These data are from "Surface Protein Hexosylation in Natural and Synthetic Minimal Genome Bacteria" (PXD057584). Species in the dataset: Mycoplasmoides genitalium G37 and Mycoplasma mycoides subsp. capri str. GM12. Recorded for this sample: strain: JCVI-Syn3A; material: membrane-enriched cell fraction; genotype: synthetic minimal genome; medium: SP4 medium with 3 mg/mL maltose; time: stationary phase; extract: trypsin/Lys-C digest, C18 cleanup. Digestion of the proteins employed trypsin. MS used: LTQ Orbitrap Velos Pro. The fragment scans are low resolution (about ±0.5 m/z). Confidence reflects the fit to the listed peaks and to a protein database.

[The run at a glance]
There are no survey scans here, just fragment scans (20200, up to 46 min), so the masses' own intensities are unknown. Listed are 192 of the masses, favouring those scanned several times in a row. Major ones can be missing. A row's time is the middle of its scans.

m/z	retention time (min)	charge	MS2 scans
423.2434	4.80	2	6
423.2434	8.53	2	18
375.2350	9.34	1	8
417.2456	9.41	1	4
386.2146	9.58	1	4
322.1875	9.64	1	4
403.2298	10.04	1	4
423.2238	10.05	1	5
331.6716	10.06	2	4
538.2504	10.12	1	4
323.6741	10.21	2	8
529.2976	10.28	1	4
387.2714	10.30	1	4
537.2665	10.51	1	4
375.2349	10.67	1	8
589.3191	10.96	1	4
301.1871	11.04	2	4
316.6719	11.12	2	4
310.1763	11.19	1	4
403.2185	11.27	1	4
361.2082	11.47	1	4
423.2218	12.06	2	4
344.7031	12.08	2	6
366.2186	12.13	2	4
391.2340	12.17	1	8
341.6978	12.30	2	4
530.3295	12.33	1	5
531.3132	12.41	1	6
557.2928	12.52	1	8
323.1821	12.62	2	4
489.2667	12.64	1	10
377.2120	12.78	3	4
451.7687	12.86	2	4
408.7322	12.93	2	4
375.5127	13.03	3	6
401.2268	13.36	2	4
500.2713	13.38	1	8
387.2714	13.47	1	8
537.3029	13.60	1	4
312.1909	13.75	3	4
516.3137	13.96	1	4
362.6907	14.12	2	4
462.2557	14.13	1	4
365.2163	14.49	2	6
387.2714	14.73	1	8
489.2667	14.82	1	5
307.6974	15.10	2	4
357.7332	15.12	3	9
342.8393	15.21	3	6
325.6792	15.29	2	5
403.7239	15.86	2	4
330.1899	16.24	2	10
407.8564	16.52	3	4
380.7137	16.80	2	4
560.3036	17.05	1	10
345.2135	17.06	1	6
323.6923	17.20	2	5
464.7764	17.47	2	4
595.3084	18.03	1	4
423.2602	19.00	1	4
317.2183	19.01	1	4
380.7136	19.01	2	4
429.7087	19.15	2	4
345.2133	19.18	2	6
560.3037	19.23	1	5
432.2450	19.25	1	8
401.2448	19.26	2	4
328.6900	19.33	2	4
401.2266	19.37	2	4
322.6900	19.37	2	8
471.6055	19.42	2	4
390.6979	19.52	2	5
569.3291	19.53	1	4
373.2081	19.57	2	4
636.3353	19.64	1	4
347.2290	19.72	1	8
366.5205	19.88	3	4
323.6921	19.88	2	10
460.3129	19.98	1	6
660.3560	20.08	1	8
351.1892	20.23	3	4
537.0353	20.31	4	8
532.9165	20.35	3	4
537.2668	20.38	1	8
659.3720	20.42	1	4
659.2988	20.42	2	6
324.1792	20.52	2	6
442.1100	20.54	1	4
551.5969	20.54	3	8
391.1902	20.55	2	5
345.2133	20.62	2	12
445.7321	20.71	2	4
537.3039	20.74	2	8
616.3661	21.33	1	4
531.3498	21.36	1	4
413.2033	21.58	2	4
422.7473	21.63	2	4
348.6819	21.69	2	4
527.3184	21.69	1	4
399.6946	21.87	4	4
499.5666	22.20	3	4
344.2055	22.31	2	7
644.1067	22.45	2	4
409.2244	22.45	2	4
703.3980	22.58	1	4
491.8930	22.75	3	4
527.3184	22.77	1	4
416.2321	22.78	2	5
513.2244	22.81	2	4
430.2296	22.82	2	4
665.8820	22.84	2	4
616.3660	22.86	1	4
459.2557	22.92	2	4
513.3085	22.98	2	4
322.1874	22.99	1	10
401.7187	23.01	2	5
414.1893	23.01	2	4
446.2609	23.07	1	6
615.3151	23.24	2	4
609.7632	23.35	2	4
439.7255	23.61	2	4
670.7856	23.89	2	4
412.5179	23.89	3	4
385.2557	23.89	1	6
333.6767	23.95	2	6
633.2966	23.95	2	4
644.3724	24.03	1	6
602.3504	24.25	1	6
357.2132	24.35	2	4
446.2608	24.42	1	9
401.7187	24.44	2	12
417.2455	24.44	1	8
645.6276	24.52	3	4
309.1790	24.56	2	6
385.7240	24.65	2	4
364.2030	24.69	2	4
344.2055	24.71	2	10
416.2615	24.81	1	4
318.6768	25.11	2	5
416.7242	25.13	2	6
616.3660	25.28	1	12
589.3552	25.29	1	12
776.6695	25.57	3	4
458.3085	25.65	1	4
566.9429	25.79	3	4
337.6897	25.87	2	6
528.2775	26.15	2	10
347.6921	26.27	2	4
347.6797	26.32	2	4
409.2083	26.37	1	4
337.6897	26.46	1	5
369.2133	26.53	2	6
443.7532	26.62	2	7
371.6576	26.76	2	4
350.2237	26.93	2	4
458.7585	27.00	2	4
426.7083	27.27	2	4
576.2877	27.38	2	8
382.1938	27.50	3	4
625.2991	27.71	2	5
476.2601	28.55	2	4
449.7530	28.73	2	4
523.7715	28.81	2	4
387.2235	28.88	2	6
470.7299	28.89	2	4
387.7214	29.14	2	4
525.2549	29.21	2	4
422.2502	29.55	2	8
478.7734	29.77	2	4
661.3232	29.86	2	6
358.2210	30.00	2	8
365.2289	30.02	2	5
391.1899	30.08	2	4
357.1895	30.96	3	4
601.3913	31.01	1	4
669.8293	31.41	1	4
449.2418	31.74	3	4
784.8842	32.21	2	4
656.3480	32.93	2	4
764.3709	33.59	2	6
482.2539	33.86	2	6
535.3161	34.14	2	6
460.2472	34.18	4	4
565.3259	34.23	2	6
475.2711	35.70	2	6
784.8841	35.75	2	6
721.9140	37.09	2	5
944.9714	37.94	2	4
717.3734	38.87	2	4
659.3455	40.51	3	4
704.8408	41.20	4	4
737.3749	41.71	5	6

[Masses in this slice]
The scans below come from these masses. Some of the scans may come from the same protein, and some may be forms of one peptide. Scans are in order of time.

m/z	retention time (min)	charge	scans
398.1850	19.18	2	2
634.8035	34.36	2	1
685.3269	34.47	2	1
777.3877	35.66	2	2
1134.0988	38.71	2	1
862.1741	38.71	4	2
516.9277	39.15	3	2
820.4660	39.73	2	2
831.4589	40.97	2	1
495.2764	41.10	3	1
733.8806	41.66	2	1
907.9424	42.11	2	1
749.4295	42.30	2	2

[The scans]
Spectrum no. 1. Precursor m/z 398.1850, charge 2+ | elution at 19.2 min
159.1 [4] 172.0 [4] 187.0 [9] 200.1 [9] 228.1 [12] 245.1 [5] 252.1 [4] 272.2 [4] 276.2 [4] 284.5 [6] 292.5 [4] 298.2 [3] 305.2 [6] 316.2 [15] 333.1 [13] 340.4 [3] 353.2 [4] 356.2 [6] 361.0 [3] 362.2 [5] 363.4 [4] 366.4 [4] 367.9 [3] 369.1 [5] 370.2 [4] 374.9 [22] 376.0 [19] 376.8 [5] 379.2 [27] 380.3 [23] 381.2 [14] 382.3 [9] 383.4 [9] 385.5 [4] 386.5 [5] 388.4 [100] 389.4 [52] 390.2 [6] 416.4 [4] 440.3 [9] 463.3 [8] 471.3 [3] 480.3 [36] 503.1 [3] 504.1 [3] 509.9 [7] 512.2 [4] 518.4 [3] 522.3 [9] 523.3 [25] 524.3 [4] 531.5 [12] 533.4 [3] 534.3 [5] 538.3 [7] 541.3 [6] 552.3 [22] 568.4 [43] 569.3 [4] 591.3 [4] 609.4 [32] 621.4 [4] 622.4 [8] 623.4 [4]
First choice: DAEFASR
Estimated confidence: 99%
Competing matches: -
From: Metallo-beta-lactamase superfamily protein (TS59_0332, A0AAE2EJF7, Mycoplasma mycoides)
Annotated peaks: a2 = 159.1; b2 = 187.0; b3-H2O = 298.2; b3 = 316.2; y3 = 333.1; b4 = 463.3; y4 = 480.3; b5 = 534.3; y5-H2O = 591.3; y5 = 609.4; b6 = 621.4

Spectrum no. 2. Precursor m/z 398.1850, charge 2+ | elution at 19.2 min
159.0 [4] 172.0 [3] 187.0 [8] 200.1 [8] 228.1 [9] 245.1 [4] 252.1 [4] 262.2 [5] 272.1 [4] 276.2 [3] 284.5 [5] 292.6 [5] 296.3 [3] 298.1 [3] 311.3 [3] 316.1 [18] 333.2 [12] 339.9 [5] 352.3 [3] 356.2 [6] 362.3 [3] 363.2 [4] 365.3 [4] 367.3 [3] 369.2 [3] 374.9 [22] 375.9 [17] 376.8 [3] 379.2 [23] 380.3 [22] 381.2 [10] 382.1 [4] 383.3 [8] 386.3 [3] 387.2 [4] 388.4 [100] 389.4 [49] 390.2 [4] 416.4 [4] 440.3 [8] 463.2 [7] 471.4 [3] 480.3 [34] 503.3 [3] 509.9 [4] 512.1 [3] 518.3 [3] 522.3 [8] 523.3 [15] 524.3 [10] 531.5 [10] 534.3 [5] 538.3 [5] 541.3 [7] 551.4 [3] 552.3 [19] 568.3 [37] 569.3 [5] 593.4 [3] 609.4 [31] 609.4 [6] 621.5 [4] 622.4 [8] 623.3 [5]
Same precursor as scan 1 and at about the same time. The peaks in common include that scan's b2, b3, b4, b5, y3, y4 and y5.
First choice: DAEFASR
Estimated confidence: 95%
Competing matches: -
From: Metallo-beta-lactamase superfamily protein (TS59_0332, A0AAE2EJF7, Mycoplasma mycoides)
Annotated peaks: b2 = 187.0; y2 = 262.2; b3-H2O = 298.1; b3 = 316.1; y3 = 333.2; b4 = 463.2; y4 = 480.3; b5 = 534.3; y5 = 609.4

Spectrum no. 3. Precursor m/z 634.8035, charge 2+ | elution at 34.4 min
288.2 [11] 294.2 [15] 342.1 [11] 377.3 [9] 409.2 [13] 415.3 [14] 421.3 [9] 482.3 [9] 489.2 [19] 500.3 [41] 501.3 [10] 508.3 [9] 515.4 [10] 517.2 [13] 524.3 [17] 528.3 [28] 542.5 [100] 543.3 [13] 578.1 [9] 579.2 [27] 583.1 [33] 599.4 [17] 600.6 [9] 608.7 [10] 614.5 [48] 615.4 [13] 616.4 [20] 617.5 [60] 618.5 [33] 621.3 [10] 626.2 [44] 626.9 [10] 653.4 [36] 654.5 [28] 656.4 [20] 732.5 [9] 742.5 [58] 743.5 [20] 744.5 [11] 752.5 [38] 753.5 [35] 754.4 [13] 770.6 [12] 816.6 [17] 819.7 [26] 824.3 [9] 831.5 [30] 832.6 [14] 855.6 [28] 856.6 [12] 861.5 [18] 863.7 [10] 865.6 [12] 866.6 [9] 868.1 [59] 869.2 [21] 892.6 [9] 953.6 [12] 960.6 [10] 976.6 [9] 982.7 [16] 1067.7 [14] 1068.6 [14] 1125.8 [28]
First choice: SNDSLVEFTEK
Estimated confidence: 99%
Competing matches: -
From: Metallo-beta-lactamase superfamily protein (TS59_0332, A0AAE2EJF7, Mycoplasma mycoides)
Annotated peaks: y3 = 377.3; b5-NH3 = 500.3; b5-NH3 iso1 = 501.3; b5 = 517.2; y4 = 524.3; b6-NH3 = 599.4; b6 = 616.4; precursor-H2O^2 = 626.2; y5 = 653.4; y6 = 752.5; y7 = 865.6; b8 = 892.6; y9 = 1067.7

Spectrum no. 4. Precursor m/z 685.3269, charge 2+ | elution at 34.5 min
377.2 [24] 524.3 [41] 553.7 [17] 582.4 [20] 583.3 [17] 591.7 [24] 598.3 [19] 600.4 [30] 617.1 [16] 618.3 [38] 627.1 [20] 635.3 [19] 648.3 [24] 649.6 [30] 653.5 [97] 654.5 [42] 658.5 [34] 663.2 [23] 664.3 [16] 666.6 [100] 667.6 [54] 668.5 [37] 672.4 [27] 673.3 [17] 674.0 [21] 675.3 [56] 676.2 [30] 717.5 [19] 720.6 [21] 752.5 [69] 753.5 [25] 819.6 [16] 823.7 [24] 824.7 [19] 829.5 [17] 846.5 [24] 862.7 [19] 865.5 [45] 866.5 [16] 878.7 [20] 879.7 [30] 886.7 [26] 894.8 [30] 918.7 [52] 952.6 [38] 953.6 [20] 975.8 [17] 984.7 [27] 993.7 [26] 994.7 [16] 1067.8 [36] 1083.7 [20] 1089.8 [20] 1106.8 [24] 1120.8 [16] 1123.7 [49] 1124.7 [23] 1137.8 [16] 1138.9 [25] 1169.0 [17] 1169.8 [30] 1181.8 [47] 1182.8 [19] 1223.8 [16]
Relative to scan 3, this peptide measures about 101.05 Da heavier. Recurring here: scan 3's y3, y4, y5, y6, y7 and y9. Shifted by that mass: scan 3's b5 to 618.3 (b6 here), b6 to 717.5 (b7 here), b8 to 993.7 (b9 here).
First choice: TSNDSLVEFTEK
Estimated confidence: 99%
Competing matches: -
From: Metallo-beta-lactamase superfamily protein (TS59_0332, A0AAE2EJF7, Mycoplasma mycoides)
Annotated peaks: y3 = 377.2; y4 = 524.3; y10^2 = 591.7; b6-H2O = 600.4; b6 = 618.3; y5 = 653.5; y5 iso1 = 654.5; b7 = 717.5; y6 = 752.5; y6 iso1 = 753.5; b8-NH3 = 829.5; b8 = 846.5; y7 = 865.5; y7 iso1 = 866.5; y8 = 952.6; y8 iso1 = 953.6; b9 = 993.7; b9 iso1 = 994.7; y9 = 1067.8; y10 = 1181.8; y10 iso1 = 1182.8; b11 = 1223.8

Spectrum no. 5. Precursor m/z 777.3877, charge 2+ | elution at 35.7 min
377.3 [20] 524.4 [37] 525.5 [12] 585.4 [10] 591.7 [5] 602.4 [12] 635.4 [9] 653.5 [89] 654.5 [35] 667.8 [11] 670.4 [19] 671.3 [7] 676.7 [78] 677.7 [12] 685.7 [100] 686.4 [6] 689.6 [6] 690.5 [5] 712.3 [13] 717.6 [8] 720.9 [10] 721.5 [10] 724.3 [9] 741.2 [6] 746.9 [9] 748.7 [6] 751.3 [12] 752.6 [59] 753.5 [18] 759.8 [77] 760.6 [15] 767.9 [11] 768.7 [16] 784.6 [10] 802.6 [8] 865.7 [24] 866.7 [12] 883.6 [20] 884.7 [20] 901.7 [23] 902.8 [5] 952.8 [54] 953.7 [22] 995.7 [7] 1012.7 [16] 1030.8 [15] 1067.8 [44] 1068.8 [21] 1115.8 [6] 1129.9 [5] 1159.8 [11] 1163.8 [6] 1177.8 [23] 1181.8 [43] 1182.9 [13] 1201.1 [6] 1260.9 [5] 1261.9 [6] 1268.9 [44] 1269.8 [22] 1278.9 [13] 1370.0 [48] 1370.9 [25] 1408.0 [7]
Against scan 4, this peptide measures about 184.12 Da heavier. Recurring here: scan 4's y4, y5, y6, y7, y8, y9, y10 and y10^2. Shifted by that mass: that scan's b6 to 802.6 (b8 here), b7 to 901.7 (b9 here), b8 to 1030.8 (b10 here), b9 to 1177.8 (b11 here), b11 to 1408.0 (b13 here).
First choice: IATSNDSLVEFTEK
Estimated confidence: 99%
Competing matches: -
From: Metallo-beta-lactamase superfamily protein (TS59_0332, A0AAE2EJF7, Mycoplasma mycoides)
Annotated peaks: y3 = 377.3; y4 = 524.4; y4 iso1 = 525.5; b6-NH3 = 585.4; y10^2 = 591.7; b6 = 602.4; y5 = 653.5; y5 iso1 = 654.5; y12-H2O^2 = 676.7; y12^2 = 685.7; b7 = 689.6; y6 = 752.6; y6 iso1 = 753.5; precursor-H2O^2 = 768.7; b8-H2O = 784.6; b8 = 802.6; y7 = 865.7; y7 iso1 = 866.7; b9 = 901.7; b9 iso1 = 902.8; y8 = 952.8; y8 iso1 = 953.7; b10-H2O = 1012.7; b10 = 1030.8; y9 = 1067.8; y9 iso1 = 1068.8; b11-H2O = 1159.8; y10-H2O = 1163.8; b11 = 1177.8; y10 = 1181.8; y10 iso1 = 1182.9; b12-H2O = 1260.9; b12-NH3 = 1261.9; y11 = 1268.9; y11 iso1 = 1269.8; b12 = 1278.9; y12 = 1370.0; y12 iso1 = 1370.9; b13 = 1408.0

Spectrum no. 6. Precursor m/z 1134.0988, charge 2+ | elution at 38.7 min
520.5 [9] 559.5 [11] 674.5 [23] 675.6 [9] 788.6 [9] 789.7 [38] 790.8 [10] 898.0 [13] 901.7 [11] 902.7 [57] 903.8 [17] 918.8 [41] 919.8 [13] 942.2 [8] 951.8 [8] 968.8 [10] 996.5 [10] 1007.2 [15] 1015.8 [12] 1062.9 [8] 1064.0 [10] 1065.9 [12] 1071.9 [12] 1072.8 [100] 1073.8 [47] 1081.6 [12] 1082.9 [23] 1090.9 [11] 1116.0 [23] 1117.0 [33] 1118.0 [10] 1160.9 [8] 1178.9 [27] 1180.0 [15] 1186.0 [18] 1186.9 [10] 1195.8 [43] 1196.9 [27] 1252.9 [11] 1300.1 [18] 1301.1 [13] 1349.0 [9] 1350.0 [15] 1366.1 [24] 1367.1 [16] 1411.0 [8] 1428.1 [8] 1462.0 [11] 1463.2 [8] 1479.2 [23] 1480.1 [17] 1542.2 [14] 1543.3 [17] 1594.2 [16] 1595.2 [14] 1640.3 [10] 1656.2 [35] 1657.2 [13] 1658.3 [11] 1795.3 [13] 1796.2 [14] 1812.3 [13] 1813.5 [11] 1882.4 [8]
First choice: AAIEAGVNNQNIGIIDN(+0.98)GEILK
Estimated confidence: 95%
Competing matches: -
From: Metallo-beta-lactamase superfamily protein (TS59_0332, A0AAE2EJF7, Mycoplasma mycoides)
Annotated peaks: y5 = 559.5; y6 = 674.5; y6 iso1 = 675.6; y7 = 789.7; y7 iso1 = 790.8; y8 = 902.7; y8 iso1 = 903.8; y18^2 = 942.2; b10-NH3 = 951.8; b10 = 968.8; y9 = 1015.8; b11-NH3 = 1065.9; y10 = 1072.8; y10 iso1 = 1073.8; b11 = 1082.9; b12-NH3 = 1178.9; b12-NH3 iso1 = 1180.0; y11 = 1186.0; y11 iso1 = 1186.9; b12 = 1195.8; b12 iso1 = 1196.9; b13 = 1252.9; y12 = 1300.1; y12 iso1 = 1301.1; b14-NH3 = 1349.0; b14 = 1366.1; b14 iso1 = 1367.1; y13-NH3 = 1411.0; y13 = 1428.1; b15-NH3 = 1462.0; b15 = 1479.2; b15 iso1 = 1480.1; y14 = 1542.2; b16 = 1594.2; b16 iso1 = 1595.2; y15 = 1656.2; y15 iso1 = 1657.2; y17-NH3 = 1795.3; y17-NH3 iso1 = 1796.2; y17 = 1812.3; y17 iso1 = 1813.5

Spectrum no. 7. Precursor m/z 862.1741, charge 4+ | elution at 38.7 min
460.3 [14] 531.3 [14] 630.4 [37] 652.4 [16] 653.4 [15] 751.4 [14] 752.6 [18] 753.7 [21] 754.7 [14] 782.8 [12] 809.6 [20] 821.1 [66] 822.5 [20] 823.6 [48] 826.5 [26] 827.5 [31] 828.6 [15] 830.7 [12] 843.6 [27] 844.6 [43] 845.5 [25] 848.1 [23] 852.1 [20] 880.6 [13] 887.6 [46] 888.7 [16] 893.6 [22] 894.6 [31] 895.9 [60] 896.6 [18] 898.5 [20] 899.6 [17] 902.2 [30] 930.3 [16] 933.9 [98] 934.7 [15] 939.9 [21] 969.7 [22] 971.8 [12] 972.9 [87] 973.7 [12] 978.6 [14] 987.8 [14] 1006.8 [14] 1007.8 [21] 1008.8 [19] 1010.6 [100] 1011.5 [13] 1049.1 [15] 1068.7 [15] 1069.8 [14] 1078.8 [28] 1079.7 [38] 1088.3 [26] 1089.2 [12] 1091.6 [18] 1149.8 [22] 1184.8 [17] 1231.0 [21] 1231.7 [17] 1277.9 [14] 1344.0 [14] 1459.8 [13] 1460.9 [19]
First choice: NHLAISEHSAEHGNVYVDGSGIGDVGSIVLNER
Estimated confidence: 90%
Competing matches: -
From: Metallo-beta-lactamase superfamily protein (TS59_0332, A0AAE2EJF7, Mycoplasma mycoides)
Annotated peaks: y4 = 531.3; y5 = 630.4; b23^3 = 782.8; b24^3 = 821.1; y7 = 830.7; b16^2 = 880.6; y8 = 887.6; y8 iso1 = 888.7; y26^3 = 894.6; b27^3 or b8 = 902.2; b17^2 = 930.3; y9-NH3 = 969.7; b29^3 = 972.9; b18-H2O^2 = 978.6; b18^2 = 987.8; b30^3 = 1010.6; b21^2 = 1088.3; b24^2 = 1231.0

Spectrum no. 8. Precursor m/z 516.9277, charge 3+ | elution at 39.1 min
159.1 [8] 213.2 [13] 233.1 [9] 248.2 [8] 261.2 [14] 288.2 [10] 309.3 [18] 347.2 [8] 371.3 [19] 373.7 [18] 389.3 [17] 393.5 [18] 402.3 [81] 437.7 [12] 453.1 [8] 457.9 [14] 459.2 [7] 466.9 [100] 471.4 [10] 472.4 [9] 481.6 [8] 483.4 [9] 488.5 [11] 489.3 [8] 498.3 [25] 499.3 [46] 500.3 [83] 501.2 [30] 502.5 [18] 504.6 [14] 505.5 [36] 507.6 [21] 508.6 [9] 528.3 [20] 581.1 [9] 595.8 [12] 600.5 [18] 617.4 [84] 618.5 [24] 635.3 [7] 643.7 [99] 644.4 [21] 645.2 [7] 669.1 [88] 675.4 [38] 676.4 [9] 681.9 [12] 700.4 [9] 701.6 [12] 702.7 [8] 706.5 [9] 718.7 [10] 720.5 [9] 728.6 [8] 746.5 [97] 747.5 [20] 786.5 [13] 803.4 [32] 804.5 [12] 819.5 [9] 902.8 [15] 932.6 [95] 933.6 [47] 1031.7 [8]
First choice: (+42.01)-MSPKDM(+15.99)ALIDEIK
Estimated confidence: 80%
Competing matches: (+42.01)-M(+15.99)SPKDMALIDEIK, 10%
The doubt is over which residue is modified.
From: Peptidase U32 (BAY36_02920, A0AB36DS57, Mycoplasmoides gallisepticum)
Annotated peaks (first sequence): a2 = 233.1; b2 = 261.2; y5^2 = 309.3; y3-H2O = 371.3; y3 = 389.3; b8-H2O^2 = 457.9; b8^2 = 466.9; b10^2 = 581.1; y5 = 617.4; y5 iso1 = 618.5; b8 = 932.6; b8 iso1 = 933.6

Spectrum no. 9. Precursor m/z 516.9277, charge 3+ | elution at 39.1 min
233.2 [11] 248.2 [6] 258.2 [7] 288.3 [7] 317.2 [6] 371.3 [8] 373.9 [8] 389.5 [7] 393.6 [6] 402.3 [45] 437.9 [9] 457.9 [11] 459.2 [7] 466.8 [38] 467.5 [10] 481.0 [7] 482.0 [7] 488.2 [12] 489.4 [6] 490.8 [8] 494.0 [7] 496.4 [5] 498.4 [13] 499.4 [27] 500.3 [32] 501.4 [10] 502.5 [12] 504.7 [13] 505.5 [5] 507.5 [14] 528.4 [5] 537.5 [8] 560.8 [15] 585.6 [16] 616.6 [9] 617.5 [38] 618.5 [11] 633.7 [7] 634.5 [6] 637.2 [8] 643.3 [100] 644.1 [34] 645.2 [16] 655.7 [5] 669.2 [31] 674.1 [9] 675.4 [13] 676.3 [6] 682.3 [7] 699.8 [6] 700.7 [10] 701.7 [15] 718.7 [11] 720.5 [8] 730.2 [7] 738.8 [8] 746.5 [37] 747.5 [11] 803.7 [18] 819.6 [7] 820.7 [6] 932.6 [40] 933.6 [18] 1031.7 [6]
First choice: (+42.01)-MSPKDM(+15.99)ALIDEIK
Estimated confidence: 60%
Competing matches: (+42.01)-M(+15.99)SPKDMALIDEIK, 40%
The doubt is over which residue is modified.
From: Peptidase U32 (BAY36_02920, A0AB36DS57, Mycoplasmoides gallisepticum)
Annotated peaks (first sequence): a2 = 233.2; y3-H2O = 371.3; y3 = 389.5; b8-H2O^2 = 457.9; b8^2 = 466.8; y5 = 617.5; y5 iso1 = 618.5; b7 = 819.6; b8 = 932.6; b8 iso1 = 933.6

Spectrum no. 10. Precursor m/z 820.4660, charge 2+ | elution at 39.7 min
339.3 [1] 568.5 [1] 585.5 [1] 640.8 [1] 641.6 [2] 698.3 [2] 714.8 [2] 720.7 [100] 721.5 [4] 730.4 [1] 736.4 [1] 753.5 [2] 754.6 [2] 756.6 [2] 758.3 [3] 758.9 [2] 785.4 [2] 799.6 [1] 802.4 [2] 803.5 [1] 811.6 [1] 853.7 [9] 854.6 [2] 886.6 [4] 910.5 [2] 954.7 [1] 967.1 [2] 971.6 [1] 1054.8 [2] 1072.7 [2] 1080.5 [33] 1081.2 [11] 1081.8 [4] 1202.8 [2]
First choice: DLIILTNTPVAGVE(+57.02)K
Estimated confidence: 35%
Competing matches: -
From: Metallo-beta-lactamase superfamily protein (TS59_0332, A0AAE2EJF7, Mycoplasma mycoides), if the peptide is right
Annotated peaks: b10 = 1080.5

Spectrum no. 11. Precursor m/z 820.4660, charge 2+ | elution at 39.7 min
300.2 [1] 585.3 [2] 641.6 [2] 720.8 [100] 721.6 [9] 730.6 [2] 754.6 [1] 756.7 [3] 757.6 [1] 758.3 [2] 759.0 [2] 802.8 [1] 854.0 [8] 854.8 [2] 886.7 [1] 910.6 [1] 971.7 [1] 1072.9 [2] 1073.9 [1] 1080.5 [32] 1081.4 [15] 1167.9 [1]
First choice: DLIILTNTPVAGVE(+57.02)K
Estimated confidence: 35%
Competing matches: -
From: Metallo-beta-lactamase superfamily protein (TS59_0332, A0AAE2EJF7, Mycoplasma mycoides), if the peptide is right
Annotated peaks: y7 = 756.7; y7 iso1 = 757.6; b10 = 1080.5; b10 iso1 = 1081.4

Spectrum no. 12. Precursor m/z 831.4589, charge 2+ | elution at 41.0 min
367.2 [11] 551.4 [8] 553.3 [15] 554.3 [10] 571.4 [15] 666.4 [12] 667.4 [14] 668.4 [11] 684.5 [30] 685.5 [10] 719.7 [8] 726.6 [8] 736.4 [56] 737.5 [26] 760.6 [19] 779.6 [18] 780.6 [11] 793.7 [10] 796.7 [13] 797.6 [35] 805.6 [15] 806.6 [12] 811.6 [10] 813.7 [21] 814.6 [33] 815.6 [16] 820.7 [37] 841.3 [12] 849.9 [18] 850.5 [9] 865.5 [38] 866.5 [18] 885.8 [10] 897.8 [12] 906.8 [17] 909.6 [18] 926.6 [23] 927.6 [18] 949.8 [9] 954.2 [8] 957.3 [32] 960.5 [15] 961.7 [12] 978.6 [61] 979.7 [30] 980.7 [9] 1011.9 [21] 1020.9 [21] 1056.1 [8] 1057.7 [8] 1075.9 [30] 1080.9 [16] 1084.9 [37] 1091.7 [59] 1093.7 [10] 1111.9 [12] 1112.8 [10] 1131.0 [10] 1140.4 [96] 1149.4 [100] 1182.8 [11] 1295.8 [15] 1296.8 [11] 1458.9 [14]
First choice: no reliable match

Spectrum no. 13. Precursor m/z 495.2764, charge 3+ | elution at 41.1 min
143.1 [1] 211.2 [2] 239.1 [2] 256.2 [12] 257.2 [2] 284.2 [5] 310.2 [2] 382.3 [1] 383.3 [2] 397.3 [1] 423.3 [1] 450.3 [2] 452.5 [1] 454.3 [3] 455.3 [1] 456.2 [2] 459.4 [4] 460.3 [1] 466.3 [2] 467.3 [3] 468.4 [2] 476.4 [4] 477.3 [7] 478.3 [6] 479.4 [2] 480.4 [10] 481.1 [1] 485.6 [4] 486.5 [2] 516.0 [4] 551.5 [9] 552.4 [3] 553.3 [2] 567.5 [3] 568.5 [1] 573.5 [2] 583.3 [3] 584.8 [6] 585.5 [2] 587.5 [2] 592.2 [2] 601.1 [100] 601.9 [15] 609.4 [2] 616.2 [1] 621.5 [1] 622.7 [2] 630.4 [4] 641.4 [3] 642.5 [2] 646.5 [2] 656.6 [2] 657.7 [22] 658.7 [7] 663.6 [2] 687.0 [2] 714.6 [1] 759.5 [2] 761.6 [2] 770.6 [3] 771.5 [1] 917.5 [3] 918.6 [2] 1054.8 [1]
First choice: (+57.02)-IIVAIFEEDIHK
Estimated confidence: 85%
Competing matches: -
From: Metallo-beta-lactamase superfamily protein (TS59_0332, A0AAE2EJF7, Mycoplasma mycoides)
Annotated peaks: a2 = 256.2; b3 = 383.3; y7-H2O^2 = 450.3; b4 = 454.3; b4 iso1 = 455.3; y7^2 = 459.4; y8^2 = 516.0; y9^2 = 551.5; b5 = 567.5; b5 iso1 = 568.5; y10^2 or b10^2 = 601.1; y5 = 641.4; y5 iso1 = 642.5; y11^2 = 657.7; y6 = 770.6; y6 iso1 = 771.5; y7 = 917.5; y7 iso1 = 918.6

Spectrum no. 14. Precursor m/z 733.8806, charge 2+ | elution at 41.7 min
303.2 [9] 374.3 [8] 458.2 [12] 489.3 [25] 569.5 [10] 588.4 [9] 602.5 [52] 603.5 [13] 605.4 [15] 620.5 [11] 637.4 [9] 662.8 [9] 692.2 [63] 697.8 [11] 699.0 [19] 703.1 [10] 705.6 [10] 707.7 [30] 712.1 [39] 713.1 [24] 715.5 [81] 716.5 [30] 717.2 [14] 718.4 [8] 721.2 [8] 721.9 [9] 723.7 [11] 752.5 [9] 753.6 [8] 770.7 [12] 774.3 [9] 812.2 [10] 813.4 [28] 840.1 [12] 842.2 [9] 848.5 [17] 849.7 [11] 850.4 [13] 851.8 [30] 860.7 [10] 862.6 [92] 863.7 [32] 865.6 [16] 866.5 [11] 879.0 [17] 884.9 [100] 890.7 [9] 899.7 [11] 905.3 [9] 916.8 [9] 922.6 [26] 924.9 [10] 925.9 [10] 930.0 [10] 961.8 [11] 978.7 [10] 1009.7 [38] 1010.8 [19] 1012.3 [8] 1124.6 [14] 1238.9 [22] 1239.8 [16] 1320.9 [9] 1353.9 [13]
First choice: IDNDFFILDAGVK
Estimated confidence: 99%
Competing matches: -
From: Metallo-beta-lactamase superfamily protein (TS59_0332, A0AAE2EJF7, Mycoplasma mycoides)
Annotated peaks: y3 = 303.2; y4 = 374.3; b4 = 458.2; y5 = 489.3; b5-NH3 = 588.4; y6 = 602.5; y6 iso1 = 603.5; b5 = 605.4; y7 = 715.5; y7 iso1 = 716.5; b6 = 752.5; b7-NH3 = 848.5; y8 = 862.6; y8 iso1 = 863.7; b7 = 865.6; b7 iso1 = 866.5; b8 = 978.7; y9 = 1009.7; y9 iso1 = 1010.8; y10 = 1124.6; y11 = 1238.9; y11 iso1 = 1239.8; b12 = 1320.9; y12 = 1353.9

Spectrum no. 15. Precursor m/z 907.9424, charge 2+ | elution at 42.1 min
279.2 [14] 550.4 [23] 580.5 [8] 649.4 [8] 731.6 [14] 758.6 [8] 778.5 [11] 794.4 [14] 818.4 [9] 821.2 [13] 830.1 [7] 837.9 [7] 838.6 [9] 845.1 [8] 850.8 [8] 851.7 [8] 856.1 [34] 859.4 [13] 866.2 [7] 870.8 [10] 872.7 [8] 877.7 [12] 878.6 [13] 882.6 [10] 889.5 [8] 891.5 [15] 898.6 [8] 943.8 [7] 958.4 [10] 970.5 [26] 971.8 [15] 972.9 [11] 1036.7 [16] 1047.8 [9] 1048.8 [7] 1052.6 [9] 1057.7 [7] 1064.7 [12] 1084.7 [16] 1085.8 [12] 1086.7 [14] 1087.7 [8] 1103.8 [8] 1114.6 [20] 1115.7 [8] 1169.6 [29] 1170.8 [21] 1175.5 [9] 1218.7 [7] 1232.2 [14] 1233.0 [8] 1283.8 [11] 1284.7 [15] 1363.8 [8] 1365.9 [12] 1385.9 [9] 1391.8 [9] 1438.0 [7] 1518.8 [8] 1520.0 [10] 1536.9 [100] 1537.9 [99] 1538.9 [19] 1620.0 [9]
First choice: GIFLTNPSAYNMGAVPY
Estimated confidence: 55%
Competing matches: -
From: Metallo-beta-lactamase superfamily protein (TS59_0332, A0AAE2EJF7, Mycoplasma mycoides), if the peptide is right
Annotated peaks: y2 = 279.2; b10 = 1064.7; y11 = 1169.6; y12 = 1283.8; b15-H2O = 1518.8; b15 = 1536.9; b15 iso1 = 1537.9

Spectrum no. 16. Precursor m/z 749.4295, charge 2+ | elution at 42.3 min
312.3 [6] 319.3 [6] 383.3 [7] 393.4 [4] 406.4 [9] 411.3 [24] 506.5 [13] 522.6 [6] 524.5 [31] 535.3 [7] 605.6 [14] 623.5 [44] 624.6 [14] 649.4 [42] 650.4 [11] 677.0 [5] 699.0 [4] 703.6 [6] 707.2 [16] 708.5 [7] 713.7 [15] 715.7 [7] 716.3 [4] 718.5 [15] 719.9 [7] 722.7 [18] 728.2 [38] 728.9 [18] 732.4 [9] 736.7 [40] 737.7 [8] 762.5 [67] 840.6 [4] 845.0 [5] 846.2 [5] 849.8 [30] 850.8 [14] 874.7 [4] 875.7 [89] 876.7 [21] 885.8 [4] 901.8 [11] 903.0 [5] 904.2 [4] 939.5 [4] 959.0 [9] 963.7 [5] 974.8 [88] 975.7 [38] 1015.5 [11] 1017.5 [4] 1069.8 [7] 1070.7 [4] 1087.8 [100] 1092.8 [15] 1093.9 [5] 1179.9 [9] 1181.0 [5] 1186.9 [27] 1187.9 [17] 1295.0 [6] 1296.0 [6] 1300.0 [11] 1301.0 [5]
First choice: TPIVLVIINESDGK
Estimated confidence: 99%
Competing matches: -
From: Metallo-beta-lactamase superfamily protein (TS59_0332, A0AAE2EJF7, Mycoplasma mycoides)
Annotated peaks: b3 = 312.3; y3 = 319.3; a4 = 383.3; b4-H2O = 393.4; y4 = 406.4; b4 = 411.3; b5-H2O = 506.5; b5 = 524.5; y5 = 535.3; b6-H2O = 605.6; b6 = 623.5; b6 iso1 = 624.6; y6 = 649.4; y6 iso1 = 650.4; b7 = 736.7; b7 iso1 = 737.7; y7 = 762.5; b8 = 849.8; b8 iso1 = 850.8; y8 = 875.7; y8 iso1 = 876.7; b9 = 963.7; y9 = 974.8; y9 iso1 = 975.7; y10-H2O = 1069.8; y10 = 1087.8; b10 = 1092.8; b10 iso1 = 1093.9; b11 = 1179.9; b11 iso1 = 1181.0; y11 = 1186.9; y11 iso1 = 1187.9; b12 = 1295.0; b12 iso1 = 1296.0; y12 = 1300.0; y12 iso1 = 1301.0

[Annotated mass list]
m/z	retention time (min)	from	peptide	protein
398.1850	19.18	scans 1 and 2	DAEFASR	Metallo-beta-lactamase superfamily protein (A0AAE2EJF7)
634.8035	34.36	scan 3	SNDSLVEFTEK	Metallo-beta-lactamase superfamily protein (A0AAE2EJF7)
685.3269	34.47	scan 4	TSNDSLVEFTEK	Metallo-beta-lactamase superfamily protein (A0AAE2EJF7)
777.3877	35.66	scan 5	IATSNDSLVEFTEK	Metallo-beta-lactamase superfamily protein (A0AAE2EJF7)
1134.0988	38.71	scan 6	AAIEAGVNNQNIGIIDN(+0.98)GEILK	Metallo-beta-lactamase superfamily protein (A0AAE2EJF7)
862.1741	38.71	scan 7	NHLAISEHSAEHGNVYVDGSGIGDVGSIVLNER	Metallo-beta-lactamase superfamily protein (A0AAE2EJF7)
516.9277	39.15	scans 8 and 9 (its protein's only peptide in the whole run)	(+42.01)-MSPKDM(+15.99)ALIDEIK (site uncertain)	Peptidase U32 (A0AB36DS57) (rests on one peptide)
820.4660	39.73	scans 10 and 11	DLIILTNTPVAGVE(+57.02)K (only a guess)	Metallo-beta-lactamase superfamily protein (A0AAE2EJF7), if the peptide is right
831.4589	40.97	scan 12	not assigned	-
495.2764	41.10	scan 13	(+57.02)-IIVAIFEEDIHK	Metallo-beta-lactamase superfamily protein (A0AAE2EJF7)
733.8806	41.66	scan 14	IDNDFFILDAGVK	Metallo-beta-lactamase superfamily protein (A0AAE2EJF7)
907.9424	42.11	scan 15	GIFLTNPSAYNMGAVPY (uncertain)	Metallo-beta-lactamase superfamily protein (A0AAE2EJF7), if the peptide is right
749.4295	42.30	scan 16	TPIVLVIINESDGK	Metallo-beta-lactamase superfamily protein (A0AAE2EJF7)

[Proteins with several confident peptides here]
- Scans 1, 2, 3, 4, 5, 6, 7, 13, 14 and 16: 9 peptides of Metallo-beta-lactamase superfamily protein (TS59_0332, A0AAE2EJF7, Mycoplasma mycoides). These scans cover residues 24-36, 192-198, 223-234, 306-319, 396-417, 421-453 and 545-558 of its 583 residues. Scans 10, 11 and 15 may belong here too.